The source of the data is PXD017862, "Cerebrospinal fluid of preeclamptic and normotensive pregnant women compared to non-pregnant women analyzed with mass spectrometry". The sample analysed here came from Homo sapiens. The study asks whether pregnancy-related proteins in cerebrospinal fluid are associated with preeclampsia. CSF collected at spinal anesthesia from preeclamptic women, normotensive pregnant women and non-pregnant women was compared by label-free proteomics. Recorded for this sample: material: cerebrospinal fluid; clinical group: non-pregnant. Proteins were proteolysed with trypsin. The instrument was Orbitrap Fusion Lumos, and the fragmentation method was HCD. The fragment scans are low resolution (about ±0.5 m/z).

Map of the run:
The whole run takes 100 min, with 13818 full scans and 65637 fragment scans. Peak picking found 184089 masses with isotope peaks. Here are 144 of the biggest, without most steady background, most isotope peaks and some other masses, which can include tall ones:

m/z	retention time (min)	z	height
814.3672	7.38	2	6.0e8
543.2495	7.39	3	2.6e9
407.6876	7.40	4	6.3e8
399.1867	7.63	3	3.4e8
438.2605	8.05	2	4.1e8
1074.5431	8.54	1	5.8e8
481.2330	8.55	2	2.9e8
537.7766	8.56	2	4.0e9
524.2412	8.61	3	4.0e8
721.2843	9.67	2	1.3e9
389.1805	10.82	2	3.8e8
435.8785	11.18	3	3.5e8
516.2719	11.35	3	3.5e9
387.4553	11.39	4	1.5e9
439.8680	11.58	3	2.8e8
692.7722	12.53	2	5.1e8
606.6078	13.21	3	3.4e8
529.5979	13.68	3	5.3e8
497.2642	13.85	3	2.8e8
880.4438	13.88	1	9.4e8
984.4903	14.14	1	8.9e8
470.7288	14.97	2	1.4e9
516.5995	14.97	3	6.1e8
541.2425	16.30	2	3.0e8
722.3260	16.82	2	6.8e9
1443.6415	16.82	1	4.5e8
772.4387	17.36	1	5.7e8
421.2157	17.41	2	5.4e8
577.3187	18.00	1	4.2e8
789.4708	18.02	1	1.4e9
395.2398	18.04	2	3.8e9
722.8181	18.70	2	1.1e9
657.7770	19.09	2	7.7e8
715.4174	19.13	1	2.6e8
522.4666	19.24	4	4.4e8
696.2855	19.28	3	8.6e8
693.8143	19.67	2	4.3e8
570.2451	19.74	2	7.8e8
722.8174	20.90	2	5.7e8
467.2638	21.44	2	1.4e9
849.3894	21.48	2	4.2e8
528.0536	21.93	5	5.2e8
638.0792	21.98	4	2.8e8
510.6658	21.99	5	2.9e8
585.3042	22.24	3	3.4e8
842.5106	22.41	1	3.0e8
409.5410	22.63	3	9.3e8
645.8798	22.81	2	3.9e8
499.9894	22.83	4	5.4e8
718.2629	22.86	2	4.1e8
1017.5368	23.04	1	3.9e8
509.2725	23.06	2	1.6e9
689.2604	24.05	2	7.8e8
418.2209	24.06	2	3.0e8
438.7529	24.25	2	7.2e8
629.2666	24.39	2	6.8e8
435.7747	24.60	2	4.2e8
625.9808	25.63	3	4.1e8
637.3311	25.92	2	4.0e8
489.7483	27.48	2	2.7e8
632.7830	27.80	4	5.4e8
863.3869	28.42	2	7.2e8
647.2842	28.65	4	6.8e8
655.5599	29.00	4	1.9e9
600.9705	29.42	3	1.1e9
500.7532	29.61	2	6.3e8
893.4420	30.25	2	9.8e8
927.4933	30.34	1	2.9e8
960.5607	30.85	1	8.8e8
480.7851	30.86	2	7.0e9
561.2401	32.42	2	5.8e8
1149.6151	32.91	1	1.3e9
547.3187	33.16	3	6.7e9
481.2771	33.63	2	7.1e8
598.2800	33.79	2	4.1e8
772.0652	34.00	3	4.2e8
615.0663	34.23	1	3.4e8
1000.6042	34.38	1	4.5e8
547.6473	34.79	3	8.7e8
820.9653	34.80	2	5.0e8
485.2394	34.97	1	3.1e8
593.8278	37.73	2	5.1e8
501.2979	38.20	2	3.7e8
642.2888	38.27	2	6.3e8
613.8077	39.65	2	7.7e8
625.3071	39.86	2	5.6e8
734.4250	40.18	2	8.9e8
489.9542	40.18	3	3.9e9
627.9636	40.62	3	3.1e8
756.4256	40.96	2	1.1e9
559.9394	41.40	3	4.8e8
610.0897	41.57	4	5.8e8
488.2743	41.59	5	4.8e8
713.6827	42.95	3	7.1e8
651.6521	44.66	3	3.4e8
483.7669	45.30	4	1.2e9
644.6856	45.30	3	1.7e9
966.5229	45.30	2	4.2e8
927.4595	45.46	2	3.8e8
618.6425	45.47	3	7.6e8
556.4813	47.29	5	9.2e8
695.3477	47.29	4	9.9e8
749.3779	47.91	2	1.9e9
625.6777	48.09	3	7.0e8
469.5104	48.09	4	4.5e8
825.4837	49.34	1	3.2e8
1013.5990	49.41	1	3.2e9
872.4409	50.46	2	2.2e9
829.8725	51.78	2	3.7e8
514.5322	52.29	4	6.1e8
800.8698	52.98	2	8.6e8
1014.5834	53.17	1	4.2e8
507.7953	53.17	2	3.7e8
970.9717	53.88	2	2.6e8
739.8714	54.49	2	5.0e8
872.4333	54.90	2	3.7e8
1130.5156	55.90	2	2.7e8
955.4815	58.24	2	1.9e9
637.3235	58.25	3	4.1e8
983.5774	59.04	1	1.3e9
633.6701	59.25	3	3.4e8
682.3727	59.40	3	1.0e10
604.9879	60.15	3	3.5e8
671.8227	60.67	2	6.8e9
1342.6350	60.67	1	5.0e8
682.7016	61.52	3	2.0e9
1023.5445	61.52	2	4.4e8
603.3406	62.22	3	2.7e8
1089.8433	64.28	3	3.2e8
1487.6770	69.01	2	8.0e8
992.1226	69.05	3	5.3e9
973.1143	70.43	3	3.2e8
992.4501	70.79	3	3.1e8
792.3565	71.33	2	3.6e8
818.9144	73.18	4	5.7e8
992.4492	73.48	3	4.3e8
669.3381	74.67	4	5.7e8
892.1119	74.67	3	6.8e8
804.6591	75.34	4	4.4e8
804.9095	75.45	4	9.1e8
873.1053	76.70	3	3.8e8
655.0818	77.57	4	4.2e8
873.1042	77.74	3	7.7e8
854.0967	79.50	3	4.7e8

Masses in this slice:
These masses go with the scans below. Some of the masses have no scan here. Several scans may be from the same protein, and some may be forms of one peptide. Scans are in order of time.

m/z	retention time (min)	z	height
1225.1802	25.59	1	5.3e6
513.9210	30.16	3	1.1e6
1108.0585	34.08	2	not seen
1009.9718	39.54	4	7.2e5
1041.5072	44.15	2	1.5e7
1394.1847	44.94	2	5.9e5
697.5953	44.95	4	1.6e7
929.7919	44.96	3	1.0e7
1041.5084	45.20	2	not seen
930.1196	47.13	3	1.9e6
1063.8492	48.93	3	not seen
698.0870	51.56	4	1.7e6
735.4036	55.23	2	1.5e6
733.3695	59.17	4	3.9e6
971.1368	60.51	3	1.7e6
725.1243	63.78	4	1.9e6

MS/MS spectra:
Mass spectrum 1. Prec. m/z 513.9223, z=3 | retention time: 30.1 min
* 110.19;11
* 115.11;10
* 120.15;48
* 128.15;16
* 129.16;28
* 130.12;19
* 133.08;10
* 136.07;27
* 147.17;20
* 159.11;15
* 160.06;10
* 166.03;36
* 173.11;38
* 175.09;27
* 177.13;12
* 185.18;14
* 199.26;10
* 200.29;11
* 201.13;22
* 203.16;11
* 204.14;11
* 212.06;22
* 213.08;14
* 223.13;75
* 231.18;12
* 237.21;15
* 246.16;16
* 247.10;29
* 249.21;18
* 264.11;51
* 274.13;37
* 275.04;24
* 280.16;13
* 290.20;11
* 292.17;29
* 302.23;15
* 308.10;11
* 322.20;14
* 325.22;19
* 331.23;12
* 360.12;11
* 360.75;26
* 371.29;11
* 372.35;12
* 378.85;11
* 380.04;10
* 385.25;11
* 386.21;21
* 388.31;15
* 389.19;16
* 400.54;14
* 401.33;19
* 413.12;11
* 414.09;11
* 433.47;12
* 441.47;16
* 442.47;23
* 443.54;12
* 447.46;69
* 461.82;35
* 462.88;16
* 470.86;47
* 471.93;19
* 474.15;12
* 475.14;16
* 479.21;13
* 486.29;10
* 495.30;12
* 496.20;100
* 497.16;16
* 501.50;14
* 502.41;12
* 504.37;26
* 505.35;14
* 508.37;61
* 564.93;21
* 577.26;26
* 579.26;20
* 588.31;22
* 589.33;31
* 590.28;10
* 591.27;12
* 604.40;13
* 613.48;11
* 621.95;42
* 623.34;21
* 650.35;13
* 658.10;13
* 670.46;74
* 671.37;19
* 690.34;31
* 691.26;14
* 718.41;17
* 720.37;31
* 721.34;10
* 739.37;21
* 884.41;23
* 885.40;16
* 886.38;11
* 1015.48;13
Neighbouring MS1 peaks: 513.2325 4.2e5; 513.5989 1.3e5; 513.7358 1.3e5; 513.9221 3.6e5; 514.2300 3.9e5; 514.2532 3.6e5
Peak annotations:
  110.19 Imm-H
  173.11 a2
  175.09 y1
  201.13 b2
  447.46 y12^3
  474.15 y4
  564.93 y10^2
  577.26 y5
  621.95 y11^2
  670.46 y12^2
  690.34 y6
  691.26 y6 M+1
  884.41 y8
  885.40 y8 M+1
  1015.48 y9
Peptide: VTPNLMGHLCGNQR (confidence 0.99)
Source protein: Extracellular matrix protein 1 (ECM1, Q16610)

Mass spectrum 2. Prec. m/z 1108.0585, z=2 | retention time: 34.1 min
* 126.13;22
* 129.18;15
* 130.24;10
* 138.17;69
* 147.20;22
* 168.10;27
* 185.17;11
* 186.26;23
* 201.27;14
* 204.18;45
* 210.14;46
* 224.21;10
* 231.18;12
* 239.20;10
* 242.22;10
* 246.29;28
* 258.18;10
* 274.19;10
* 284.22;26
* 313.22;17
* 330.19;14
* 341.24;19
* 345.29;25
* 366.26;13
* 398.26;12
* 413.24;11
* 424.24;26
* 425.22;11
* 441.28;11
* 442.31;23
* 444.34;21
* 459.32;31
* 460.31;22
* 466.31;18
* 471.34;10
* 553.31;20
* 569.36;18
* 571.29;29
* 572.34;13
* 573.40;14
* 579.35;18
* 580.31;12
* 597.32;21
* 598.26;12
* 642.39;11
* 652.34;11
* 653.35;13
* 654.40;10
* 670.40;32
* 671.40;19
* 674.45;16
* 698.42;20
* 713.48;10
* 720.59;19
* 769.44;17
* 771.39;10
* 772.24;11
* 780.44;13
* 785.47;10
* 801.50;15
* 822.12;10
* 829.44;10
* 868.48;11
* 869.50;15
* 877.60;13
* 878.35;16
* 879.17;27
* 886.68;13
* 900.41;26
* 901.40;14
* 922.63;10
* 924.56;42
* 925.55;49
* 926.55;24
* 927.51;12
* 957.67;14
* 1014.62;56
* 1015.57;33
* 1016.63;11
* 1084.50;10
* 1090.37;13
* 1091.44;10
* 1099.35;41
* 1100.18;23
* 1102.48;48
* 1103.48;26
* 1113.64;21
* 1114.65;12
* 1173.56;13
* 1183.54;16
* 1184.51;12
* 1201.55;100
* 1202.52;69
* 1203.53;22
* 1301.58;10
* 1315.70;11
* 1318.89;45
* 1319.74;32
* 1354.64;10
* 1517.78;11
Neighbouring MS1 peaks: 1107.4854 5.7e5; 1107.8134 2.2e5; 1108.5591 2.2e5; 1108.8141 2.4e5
Peak annotations:
  129.18 y1-18
  147.20 y1
  185.17 b2-18
  246.29 y2
  274.19 a3
  284.22 b3-18
  345.29 y3
  442.31 b5-18
  444.34 y4
  460.31 b5
  569.36 a6
  573.40 y5
  579.35 b6-18
  597.32 b6
  670.40 a7
  674.45 y6
  698.42 b7
  785.47 b8
  900.41 b9
  901.40 b9 M+1
  957.67 y19^2
  1014.62 y10
  1015.57 y10 M+1
  1084.50 b11-18
  1099.35 prec-18^2
  1102.48 b11
  1103.48 b11 M+1
  1113.64 y11
  1114.65 y11 M+1
  1183.54 b12-18
  1184.51 b12-18 M+1
  1201.55 b12
  1202.52 b12 M+1
  1315.70 y13
  1517.78 y15
Peptide: TTVASHTSDSDVPSGVTEVVVK (confidence 0.99)
Source protein: Clusterin (CLU, P10909)

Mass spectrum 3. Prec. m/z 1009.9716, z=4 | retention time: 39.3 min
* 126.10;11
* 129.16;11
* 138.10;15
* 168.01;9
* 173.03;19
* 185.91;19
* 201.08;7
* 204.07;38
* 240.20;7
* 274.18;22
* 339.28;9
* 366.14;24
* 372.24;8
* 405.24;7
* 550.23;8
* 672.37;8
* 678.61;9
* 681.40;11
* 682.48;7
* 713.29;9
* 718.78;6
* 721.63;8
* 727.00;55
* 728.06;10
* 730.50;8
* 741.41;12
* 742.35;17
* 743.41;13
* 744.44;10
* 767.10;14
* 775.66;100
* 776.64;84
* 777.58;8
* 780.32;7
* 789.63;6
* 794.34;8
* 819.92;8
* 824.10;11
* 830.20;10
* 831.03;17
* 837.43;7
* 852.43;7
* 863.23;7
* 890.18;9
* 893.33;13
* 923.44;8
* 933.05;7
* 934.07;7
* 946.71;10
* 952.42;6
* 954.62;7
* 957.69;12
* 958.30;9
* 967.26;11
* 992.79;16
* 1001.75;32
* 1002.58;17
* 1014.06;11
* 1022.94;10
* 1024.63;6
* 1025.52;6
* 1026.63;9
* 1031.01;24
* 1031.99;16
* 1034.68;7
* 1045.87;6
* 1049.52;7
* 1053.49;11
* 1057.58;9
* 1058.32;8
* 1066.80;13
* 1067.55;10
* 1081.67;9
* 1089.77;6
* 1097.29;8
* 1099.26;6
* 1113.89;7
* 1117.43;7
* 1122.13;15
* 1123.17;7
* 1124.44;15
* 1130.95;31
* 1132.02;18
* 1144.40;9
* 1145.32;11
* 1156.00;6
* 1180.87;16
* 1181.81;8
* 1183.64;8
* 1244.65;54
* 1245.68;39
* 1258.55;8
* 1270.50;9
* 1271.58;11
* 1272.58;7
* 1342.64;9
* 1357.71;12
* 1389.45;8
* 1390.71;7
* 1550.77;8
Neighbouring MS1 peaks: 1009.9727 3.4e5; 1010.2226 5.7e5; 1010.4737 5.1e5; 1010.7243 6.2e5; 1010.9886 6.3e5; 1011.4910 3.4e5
Peak annotations:
  129.16 y1-18
  173.03 a2
  201.08 b2
  678.61 y12^2
  681.40 b6
  727.00 y13^2
  742.35 y6
  775.66 y14^2
  830.20 b23^3
  893.33 b8
  952.42 a9
  1014.06 b19-18^2 or y28-18^3
  1022.94 b19^2
  1025.52 y9-18
  1049.52 b10-18
  1057.58 b20-18^2
  1066.80 b20^2
  1089.77 y20^2
  1122.13 b21-18^2
  1130.95 b21^2
  1180.87 b22^2
  1244.65 b23^2
  1258.55 y11
  1389.45 b13
Peptide: SLPMDHPDSSQHGPPFEGQSQ(+0.98)VQPPPSQEATPLQQEK (confidence 0.35) or SLPMDHPDSSQHGPPFEGQ(+0.98)SQVQPPPSQEATPLQQEK (confidence 0.20) or SLPMDHPDSSQ(+0.98)HGPPFEGQSQVQPPPSQEATPLQQEK (confidence 0.15) or SLPMDHPDSSQHGPPFEGQSQVQ(+0.98)PPPSQEATPLQQEK (confidence 0.05)
Localization is not certain.
Source protein: Extracellular matrix protein 1 (ECM1, Q16610), if the peptide is right

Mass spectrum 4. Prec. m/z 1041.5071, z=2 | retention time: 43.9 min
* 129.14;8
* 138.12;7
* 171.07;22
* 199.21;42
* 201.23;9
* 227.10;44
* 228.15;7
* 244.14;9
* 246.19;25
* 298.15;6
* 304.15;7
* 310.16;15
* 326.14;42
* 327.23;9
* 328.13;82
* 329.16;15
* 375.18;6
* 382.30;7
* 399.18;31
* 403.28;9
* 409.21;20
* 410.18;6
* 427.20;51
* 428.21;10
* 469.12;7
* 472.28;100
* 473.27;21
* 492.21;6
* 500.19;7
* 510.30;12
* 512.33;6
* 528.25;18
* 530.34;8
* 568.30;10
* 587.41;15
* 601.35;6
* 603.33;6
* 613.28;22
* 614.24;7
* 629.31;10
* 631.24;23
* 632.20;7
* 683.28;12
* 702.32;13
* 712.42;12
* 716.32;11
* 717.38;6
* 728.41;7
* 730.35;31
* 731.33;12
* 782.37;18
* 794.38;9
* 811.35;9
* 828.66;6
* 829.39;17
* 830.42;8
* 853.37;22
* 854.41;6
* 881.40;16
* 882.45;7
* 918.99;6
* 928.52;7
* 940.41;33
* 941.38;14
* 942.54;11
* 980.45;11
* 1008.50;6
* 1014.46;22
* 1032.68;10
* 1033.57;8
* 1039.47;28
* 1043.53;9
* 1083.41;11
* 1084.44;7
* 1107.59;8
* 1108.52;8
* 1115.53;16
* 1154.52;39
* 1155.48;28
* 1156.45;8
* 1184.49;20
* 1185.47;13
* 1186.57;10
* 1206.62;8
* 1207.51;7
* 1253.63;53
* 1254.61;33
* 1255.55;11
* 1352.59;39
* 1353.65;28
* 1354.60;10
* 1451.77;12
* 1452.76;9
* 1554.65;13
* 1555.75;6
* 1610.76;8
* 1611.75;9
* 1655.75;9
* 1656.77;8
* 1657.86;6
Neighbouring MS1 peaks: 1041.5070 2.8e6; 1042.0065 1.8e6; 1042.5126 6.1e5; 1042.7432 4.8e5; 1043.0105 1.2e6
Peak annotations:
  201.23 a2
  298.15 a3
  326.14 b3
  382.30 y4-18
  399.18 a4
  409.21 b4-18
  410.18 b4-18 M+1
  427.20 b4
  428.21 b4 M+1
  568.30 y5-18
  587.41 b5
  683.28 y6-18
  811.35 y7-18 or b8-17
  828.66 y14^2
  829.39 y7
  830.42 y7 M+1
  1032.68 prec-18^2
  1253.63 b11
  1655.75 y14
  1656.77 y14 M+1
Peptide: MPPTC(+57.02)SPGLRRQDWAPGR (confidence 0.85)
Source protein: Isoform 3 of AP-4 complex accessory subunit RUSC1 (RUSC1, Q9BVN2-3)

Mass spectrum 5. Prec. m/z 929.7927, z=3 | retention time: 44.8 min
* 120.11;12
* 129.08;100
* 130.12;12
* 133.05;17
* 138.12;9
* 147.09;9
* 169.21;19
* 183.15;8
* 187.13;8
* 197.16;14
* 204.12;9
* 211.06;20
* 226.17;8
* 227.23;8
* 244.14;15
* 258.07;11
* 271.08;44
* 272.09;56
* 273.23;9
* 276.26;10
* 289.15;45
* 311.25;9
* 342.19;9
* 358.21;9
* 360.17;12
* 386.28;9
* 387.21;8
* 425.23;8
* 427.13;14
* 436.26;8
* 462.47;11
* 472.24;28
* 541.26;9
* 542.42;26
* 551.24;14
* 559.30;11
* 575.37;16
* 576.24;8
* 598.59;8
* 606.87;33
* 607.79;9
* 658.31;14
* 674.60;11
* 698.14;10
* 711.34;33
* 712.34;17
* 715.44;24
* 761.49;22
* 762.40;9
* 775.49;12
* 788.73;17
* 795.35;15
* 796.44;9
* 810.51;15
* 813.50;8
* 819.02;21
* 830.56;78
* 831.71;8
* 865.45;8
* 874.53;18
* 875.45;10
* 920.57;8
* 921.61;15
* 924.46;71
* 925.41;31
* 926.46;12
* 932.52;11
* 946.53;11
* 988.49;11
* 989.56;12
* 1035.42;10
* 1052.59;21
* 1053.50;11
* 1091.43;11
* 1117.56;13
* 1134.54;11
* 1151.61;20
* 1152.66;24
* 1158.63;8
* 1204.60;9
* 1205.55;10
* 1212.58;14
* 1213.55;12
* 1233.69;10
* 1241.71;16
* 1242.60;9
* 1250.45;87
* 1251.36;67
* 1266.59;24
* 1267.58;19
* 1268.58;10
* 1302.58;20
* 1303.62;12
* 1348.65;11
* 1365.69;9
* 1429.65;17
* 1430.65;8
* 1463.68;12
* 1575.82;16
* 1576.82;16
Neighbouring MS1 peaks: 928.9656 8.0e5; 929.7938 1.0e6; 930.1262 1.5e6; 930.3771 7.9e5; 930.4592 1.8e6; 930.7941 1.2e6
Peak annotations:
  120.11 Imm-F
  129.08 y1-18
  133.05 a1
  147.09 y1
  271.08 b2-18
  272.09 b2-17
  276.26 y2
  289.15 b2
  358.21 a3
  386.28 b3 or y3-18
  542.42 b9^2
  551.24 y4
  606.87 b10^2
  711.34 y5
  712.34 y5 M+1
  761.49 b13^2
  788.73 y13^2
  819.02 b14^2
  921.61 y15^2
  924.46 y7
  925.41 y7 M+1
  932.52 b16^2
  946.53 b8
  989.56 b17^2
  1052.59 y8
  1053.50 y8 M+1
  1134.54 y9-17
  1151.61 y9
  1212.58 b10
  1213.55 b10 M+1
  1250.45 y21^2
  1266.59 y10
  1267.58 y10 M+1
  1348.65 y11-17
  1365.69 y11
  1575.82 y13
  1576.82 y13 M+1
Peptide: C(+57.02)KPVNTFVHEPLVDVQNVC(+57.02)FQEK (confidence 0.99)
Source protein: Ribonuclease pancreatic (RNASE1, P07998)

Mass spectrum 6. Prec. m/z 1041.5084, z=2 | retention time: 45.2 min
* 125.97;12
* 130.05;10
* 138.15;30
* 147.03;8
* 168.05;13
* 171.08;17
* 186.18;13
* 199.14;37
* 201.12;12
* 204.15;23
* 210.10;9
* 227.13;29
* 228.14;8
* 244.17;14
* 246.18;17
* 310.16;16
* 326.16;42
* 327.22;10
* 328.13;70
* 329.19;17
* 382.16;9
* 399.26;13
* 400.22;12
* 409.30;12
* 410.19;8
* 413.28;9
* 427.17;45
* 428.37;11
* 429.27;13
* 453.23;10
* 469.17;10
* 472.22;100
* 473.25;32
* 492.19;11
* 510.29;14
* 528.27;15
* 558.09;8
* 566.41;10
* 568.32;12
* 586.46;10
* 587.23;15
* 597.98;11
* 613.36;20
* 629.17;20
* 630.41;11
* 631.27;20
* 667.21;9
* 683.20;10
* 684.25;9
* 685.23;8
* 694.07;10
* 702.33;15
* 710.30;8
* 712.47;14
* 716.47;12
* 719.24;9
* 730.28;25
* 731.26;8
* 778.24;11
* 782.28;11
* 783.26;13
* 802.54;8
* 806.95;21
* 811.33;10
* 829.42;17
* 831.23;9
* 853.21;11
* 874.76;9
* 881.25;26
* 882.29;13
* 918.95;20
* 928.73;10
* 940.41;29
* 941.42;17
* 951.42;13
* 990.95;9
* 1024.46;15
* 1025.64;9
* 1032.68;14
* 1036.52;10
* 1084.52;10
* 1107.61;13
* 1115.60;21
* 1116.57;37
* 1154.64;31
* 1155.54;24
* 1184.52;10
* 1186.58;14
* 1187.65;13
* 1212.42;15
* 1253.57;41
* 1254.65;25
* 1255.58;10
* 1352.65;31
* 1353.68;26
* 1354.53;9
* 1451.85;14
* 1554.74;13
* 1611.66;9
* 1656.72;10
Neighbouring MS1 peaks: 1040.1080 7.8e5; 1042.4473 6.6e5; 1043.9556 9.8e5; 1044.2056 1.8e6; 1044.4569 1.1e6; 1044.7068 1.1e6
Same precursor as scan 4. Recurring here: that scan's b3, b4, b5, b11 and y7.
Peak annotations:
  201.12 a2
  326.16 b3
  382.16 y4-18
  399.26 a4
  409.30 b4-18
  427.17 b4
  568.32 y5-18
  586.46 y5
  587.23 b5
  811.33 y7-18 or b8-17
  829.42 y7
  1032.68 prec-18^2
  1253.57 b11
Peptide: MPPTC(+57.02)SPGLRRQDWAPGR (confidence 0.90)
Source protein: Isoform 3 of AP-4 complex accessory subunit RUSC1 (RUSC1, Q9BVN2-3)

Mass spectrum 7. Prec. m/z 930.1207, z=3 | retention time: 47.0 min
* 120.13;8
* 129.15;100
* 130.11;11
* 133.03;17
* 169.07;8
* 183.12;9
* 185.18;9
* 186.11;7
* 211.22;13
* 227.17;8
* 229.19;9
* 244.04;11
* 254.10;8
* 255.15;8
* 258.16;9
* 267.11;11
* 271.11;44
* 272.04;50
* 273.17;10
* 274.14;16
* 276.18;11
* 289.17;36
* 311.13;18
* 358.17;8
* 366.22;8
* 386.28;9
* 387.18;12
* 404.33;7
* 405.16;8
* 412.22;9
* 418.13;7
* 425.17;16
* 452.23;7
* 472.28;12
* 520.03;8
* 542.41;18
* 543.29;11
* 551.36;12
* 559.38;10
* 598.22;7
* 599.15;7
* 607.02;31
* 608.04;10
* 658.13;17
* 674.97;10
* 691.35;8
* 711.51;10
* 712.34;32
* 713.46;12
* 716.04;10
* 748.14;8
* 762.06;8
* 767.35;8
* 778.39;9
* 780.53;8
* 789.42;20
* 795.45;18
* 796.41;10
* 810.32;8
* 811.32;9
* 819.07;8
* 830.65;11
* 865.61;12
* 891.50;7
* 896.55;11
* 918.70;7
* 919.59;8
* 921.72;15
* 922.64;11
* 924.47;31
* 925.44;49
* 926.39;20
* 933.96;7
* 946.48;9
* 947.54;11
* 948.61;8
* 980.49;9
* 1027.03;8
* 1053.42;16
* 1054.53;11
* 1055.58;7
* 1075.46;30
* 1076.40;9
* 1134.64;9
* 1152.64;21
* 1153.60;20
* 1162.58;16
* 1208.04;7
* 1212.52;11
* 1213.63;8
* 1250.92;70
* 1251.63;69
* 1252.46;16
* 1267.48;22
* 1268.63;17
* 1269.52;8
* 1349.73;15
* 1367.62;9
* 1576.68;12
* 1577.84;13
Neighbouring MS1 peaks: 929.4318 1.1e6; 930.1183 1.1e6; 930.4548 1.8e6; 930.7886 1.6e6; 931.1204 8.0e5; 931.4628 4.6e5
Relative to scan 5, the neutral mass is about 0.98 Da heavier. Recurring here: scan 5's b2, b8, b9^2, b10, b10^2, b14^2, y2 and y21^2.
Peak annotations:
  120.13 Imm-F
  129.15 y1-18
  133.03 a1
  258.16 y2-18
  271.11 b2-18
  272.04 b2-17
  276.18 y2
  289.17 b2
  358.17 a3
  386.28 b3
  387.18 y3-18
  405.16 y3
  542.41 b9^2
  607.02 b10^2
  674.97 y11-18^2
  712.34 y5
  713.46 y5 M+1
  811.32 y6
  819.07 b14^2
  924.47 prec-18^3
  925.44 y7
  926.39 y7 M+1
  946.48 b8
  980.49 b17-18^2
  1053.42 y8
  1054.53 y8 M+1
  1152.64 y9 or y19^2
  1212.52 b10
  1213.63 b10 M+1
  1250.92 y21^2
  1267.48 y10
  1268.63 y10 M+1
  1576.68 y13
  1577.84 y13 M+1
Peptide: C(+57.02)KPVNTFVHEPLVDVQNVC(+57.02)FQ(+0.98)EK (confidence 0.50) or C(+57.02)KPVNTFVHEPLVDVQ(+0.98)NVC(+57.02)FQEK (confidence 0.30) or C(+57.02)KPVNTFVHEPLVDVQN(+0.98)VC(+57.02)FQEK (confidence 0.15)
Localization is not certain.
Source protein: Ribonuclease pancreatic (RNASE1, P07998)

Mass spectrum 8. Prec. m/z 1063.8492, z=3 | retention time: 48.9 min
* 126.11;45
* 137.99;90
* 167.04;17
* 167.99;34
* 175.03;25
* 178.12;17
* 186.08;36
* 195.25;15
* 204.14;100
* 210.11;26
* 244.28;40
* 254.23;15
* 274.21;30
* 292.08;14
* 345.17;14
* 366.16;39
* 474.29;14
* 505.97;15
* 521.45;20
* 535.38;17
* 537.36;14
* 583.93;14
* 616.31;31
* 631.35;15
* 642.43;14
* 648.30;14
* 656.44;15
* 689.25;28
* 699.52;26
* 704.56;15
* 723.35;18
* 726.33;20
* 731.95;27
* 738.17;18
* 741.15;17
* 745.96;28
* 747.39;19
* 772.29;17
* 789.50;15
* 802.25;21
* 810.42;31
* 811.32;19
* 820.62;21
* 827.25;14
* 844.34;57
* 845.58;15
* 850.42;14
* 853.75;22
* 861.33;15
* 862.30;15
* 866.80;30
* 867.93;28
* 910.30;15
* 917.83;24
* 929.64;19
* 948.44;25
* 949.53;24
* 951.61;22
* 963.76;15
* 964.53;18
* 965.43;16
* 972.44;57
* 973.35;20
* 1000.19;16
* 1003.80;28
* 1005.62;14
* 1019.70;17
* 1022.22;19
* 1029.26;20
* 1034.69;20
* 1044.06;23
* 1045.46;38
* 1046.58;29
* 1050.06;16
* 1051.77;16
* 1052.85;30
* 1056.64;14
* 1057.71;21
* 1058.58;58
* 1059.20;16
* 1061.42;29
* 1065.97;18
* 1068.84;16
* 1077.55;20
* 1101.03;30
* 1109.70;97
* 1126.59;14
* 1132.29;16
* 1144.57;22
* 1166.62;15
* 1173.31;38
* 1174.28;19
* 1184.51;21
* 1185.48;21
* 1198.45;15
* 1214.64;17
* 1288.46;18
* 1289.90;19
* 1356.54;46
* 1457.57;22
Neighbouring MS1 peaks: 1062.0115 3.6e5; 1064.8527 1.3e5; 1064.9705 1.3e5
Peak annotations:
  175.03 y1
  254.23 b2 or y4^2
  535.38 b9^2
  583.93 b10^2
  616.31 b5
  745.96 b13^2
  810.42 b14^2
  844.34 b7
  850.42 y7 or y15^2
  917.83 b16^2
  964.53 y8
  972.44 b8
  973.35 b8 M+1
  1003.80 b18^2 or y18-18^2
  1109.70 y20^2
  1166.62 b10
  1173.31 y21^2
  1184.51 y10
  1356.54 y12
  1457.57 y13
Peptide: RPSC(+57.02)DIDKPPPNIELTGN(+0.98)GYNELTGQFR (confidence 0.75) or RPSC(+57.02)DIDKPPPNIELTGNGYN(+0.98)ELTGQFR (confidence 0.20)
Localization is not certain.
Source protein: Complement component C7 (C7, P10643)

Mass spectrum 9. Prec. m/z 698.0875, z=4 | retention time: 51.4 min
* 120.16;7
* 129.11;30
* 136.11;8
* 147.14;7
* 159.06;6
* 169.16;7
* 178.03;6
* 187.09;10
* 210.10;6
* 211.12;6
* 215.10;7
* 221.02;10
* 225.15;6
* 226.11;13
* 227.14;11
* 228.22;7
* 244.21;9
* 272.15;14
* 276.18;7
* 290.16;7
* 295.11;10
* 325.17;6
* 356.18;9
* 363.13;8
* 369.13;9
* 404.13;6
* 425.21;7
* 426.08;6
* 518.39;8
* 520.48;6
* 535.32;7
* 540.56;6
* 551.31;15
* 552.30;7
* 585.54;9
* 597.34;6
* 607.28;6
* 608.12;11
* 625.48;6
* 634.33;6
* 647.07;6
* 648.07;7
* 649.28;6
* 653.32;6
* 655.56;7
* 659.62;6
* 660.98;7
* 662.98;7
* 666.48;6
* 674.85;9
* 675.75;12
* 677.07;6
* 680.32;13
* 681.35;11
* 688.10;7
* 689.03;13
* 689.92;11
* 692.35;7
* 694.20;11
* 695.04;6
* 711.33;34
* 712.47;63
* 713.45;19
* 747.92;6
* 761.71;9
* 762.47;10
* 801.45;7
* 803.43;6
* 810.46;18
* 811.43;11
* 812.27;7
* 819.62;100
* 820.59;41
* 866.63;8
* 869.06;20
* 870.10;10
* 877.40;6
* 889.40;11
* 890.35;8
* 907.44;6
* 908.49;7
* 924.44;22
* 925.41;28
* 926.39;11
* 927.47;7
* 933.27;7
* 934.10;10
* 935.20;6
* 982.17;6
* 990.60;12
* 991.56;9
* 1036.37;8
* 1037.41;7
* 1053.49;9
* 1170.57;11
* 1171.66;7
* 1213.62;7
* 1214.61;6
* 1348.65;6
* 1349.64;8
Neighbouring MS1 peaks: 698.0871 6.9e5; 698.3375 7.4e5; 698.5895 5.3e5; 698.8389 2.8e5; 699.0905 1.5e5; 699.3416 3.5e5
Against scan 5, the neutral mass is about 1.96 Da heavier. Recurring here: that scan's y1, y4 and y5.
Peak annotations:
  120.16 Imm-F
  129.11 y1-18
  147.14 y1
  272.15 b2-17
  356.18 y5^2
  369.13 b3-17
  404.13 y3
  551.31 y4
  552.30 y4 M+1
  674.85 y11-18^2
  711.33 y5
  712.47 b12^2
  810.46 y6
  811.43 y6 M+1
  819.62 b14^2
  869.06 b15^2
  907.44 y7-18
  924.44 b16-17^2 or b16-18^2
  925.41 y7
  926.39 y7 M+1
  990.60 b17^2
  1053.49 y8
  1213.62 b10
  1349.64 y11-17
Peptide: C(+57.02)KPVN(+0.98)TFVHEPLVDVQN(+0.98)VC(+57.02)FQEK (confidence 0.55) or C(+57.02)KPVN(+0.98)TFVHEPLVDVQ(+0.98)NVC(+57.02)FQEK (confidence 0.35)
Localization is not certain.
Source protein: Ribonuclease pancreatic (RNASE1, P07998)

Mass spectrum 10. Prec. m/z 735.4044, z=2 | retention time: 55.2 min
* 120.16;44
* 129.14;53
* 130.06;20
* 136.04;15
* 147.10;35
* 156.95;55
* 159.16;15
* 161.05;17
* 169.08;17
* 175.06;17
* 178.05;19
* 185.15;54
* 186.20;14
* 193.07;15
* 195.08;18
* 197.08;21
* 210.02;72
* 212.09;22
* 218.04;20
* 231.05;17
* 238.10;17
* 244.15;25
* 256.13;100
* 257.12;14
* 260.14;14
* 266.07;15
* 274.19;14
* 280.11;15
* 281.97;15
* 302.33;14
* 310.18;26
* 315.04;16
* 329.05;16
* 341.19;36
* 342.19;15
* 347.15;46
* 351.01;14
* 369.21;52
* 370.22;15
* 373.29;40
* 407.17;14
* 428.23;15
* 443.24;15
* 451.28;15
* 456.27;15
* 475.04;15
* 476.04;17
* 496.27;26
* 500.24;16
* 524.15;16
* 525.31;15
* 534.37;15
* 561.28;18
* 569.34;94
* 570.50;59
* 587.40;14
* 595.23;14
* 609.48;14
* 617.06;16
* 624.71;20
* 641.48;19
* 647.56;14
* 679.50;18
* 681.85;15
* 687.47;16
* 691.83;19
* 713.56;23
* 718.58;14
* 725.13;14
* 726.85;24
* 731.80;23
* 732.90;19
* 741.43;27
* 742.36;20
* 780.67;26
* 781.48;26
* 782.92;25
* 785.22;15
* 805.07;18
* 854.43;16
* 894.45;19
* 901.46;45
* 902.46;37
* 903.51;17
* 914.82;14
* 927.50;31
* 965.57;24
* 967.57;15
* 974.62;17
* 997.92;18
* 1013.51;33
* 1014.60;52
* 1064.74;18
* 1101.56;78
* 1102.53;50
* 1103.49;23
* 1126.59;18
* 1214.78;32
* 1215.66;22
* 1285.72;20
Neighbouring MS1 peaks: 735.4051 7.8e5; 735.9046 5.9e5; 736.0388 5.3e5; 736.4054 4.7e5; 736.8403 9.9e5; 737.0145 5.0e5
Peak annotations:
  129.14 y1-18
  147.10 y1
  156.95 a2
  159.16 Imm-W
  185.15 b2
  238.10 b3-18
  256.13 b3
  260.14 y2
  341.19 a4
  369.21 b4
  370.22 b4 M+1
  373.29 y3
  428.23 a5
  456.27 b5
  569.34 y5
  741.43 y7
  901.46 b9
  927.50 y8
  1014.60 y9
  1101.56 y10
  1102.53 y10 M+1
  1214.78 y11
  1215.66 y11 M+1
  1285.72 y12
Peptide: SPALSSWGDPVLLK (confidence 0.99)
Source protein: Protein O-linked-mannose beta-1,2-N-acetylglucosaminyltransferase 1 (POMGNT1, Q8WZA1)

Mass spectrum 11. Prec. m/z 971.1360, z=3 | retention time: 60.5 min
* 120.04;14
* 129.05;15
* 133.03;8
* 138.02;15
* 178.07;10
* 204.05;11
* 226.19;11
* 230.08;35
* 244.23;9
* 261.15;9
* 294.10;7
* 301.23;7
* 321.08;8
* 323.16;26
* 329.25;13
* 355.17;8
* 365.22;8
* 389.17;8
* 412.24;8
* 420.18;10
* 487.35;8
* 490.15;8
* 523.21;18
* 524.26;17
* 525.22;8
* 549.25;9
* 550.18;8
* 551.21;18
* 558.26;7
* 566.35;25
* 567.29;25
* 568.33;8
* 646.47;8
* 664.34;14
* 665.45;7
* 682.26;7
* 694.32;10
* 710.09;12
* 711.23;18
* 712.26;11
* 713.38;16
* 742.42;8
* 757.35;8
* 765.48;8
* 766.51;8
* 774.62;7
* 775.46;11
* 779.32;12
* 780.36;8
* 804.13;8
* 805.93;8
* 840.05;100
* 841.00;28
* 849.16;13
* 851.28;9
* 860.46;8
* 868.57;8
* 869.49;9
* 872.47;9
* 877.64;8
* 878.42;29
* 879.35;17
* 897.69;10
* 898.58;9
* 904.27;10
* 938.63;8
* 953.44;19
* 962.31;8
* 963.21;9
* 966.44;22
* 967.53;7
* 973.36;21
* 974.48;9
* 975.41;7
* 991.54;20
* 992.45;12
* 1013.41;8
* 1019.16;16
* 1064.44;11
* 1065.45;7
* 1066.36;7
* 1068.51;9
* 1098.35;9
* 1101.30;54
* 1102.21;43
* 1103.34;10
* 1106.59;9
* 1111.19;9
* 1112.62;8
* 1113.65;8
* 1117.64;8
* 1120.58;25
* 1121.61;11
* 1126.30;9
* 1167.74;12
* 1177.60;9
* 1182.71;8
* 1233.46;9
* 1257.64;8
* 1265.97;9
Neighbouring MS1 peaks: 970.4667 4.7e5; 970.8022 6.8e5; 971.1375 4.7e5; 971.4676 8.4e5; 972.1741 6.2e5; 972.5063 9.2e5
Peak annotations: nothing assigned
Peptide: no peptide assigned

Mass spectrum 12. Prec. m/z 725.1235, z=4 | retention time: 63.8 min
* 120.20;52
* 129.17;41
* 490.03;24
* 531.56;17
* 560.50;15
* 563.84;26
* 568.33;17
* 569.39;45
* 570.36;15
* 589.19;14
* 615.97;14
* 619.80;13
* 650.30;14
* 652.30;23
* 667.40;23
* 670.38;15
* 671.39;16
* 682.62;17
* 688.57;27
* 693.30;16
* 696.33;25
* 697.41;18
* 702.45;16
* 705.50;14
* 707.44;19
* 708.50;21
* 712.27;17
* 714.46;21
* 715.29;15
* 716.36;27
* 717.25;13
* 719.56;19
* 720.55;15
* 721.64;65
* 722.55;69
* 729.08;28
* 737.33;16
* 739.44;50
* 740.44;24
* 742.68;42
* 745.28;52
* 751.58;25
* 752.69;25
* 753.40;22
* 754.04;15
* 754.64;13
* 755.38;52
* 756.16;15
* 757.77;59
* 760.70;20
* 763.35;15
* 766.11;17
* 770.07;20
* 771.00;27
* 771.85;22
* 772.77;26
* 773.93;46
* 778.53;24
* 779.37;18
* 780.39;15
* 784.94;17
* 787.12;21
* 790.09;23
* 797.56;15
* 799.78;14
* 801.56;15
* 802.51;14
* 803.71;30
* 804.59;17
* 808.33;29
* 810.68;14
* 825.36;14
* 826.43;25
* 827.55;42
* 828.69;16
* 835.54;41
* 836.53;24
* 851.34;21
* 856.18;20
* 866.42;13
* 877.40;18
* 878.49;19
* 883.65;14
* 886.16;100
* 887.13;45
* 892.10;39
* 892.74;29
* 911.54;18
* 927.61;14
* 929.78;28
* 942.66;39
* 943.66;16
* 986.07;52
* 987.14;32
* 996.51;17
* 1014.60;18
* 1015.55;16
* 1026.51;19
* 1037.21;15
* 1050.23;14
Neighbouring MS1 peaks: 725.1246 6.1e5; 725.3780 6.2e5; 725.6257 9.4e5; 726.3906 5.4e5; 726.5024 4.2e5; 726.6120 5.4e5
Peak annotations:
  120.20 Imm-F
  129.17 a1 or y1-18
  568.33 y5
  569.39 b5
  570.36 b5 M+1
  667.40 y6
  682.62 b6 or b19^3
  739.44 b7
  740.44 b7 M+1
  778.53 y13^2
  835.54 y14^2
  886.16 y15^2
  927.61 b9
  942.66 y16^2
  986.07 y17^2
  996.51 b10-18
  1014.60 b10
Peptide: RLIADLGSTSITNLGFRDNWVFC(+57.02)GGK (confidence 0.99)
Source protein: Protein FAM3C (FAM3C, Q92520)

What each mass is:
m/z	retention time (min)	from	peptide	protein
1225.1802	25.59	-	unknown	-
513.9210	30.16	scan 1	VTPNLMGHLCGNQR	ECM1
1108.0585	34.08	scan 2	TTVASHTSDSDVPSGVTEVVVK	CLU
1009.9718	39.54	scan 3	SLPMDHPDSSQHGPPFEGQSQ(+0.98)VQPPPSQEATPLQQEK (only a guess)	ECM1, if the peptide is right
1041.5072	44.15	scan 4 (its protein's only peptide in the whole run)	MPPTC(+57.02)SPGLRRQDWAPGR	RUSC1 (rests on one peptide)
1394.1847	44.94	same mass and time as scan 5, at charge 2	C(+57.02)KPVNTFVHEPLVDVQNVC(+57.02)FQEK	RNASE1
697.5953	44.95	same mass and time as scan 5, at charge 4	C(+57.02)KPVNTFVHEPLVDVQNVC(+57.02)FQEK	RNASE1
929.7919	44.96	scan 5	C(+57.02)KPVNTFVHEPLVDVQNVC(+57.02)FQEK	RNASE1
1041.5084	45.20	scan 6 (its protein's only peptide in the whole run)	MPPTC(+57.02)SPGLRRQDWAPGR	RUSC1 (rests on one peptide)
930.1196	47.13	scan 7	C(+57.02)KPVNTFVHEPLVDVQNVC(+57.02)FQ(+0.98)EK (site uncertain)	RNASE1
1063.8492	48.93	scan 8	RPSC(+57.02)DIDKPPPNIELTGN(+0.98)GYNELTGQFR (site uncertain)	C7
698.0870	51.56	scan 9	C(+57.02)KPVN(+0.98)TFVHEPLVDVQN(+0.98)VC(+57.02)FQEK (site uncertain)	RNASE1
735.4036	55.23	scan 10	SPALSSWGDPVLLK	POMGNT1
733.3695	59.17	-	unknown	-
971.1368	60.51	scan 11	unknown	-
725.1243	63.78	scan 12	RLIADLGSTSITNLGFRDNWVFC(+57.02)GGK	FAM3C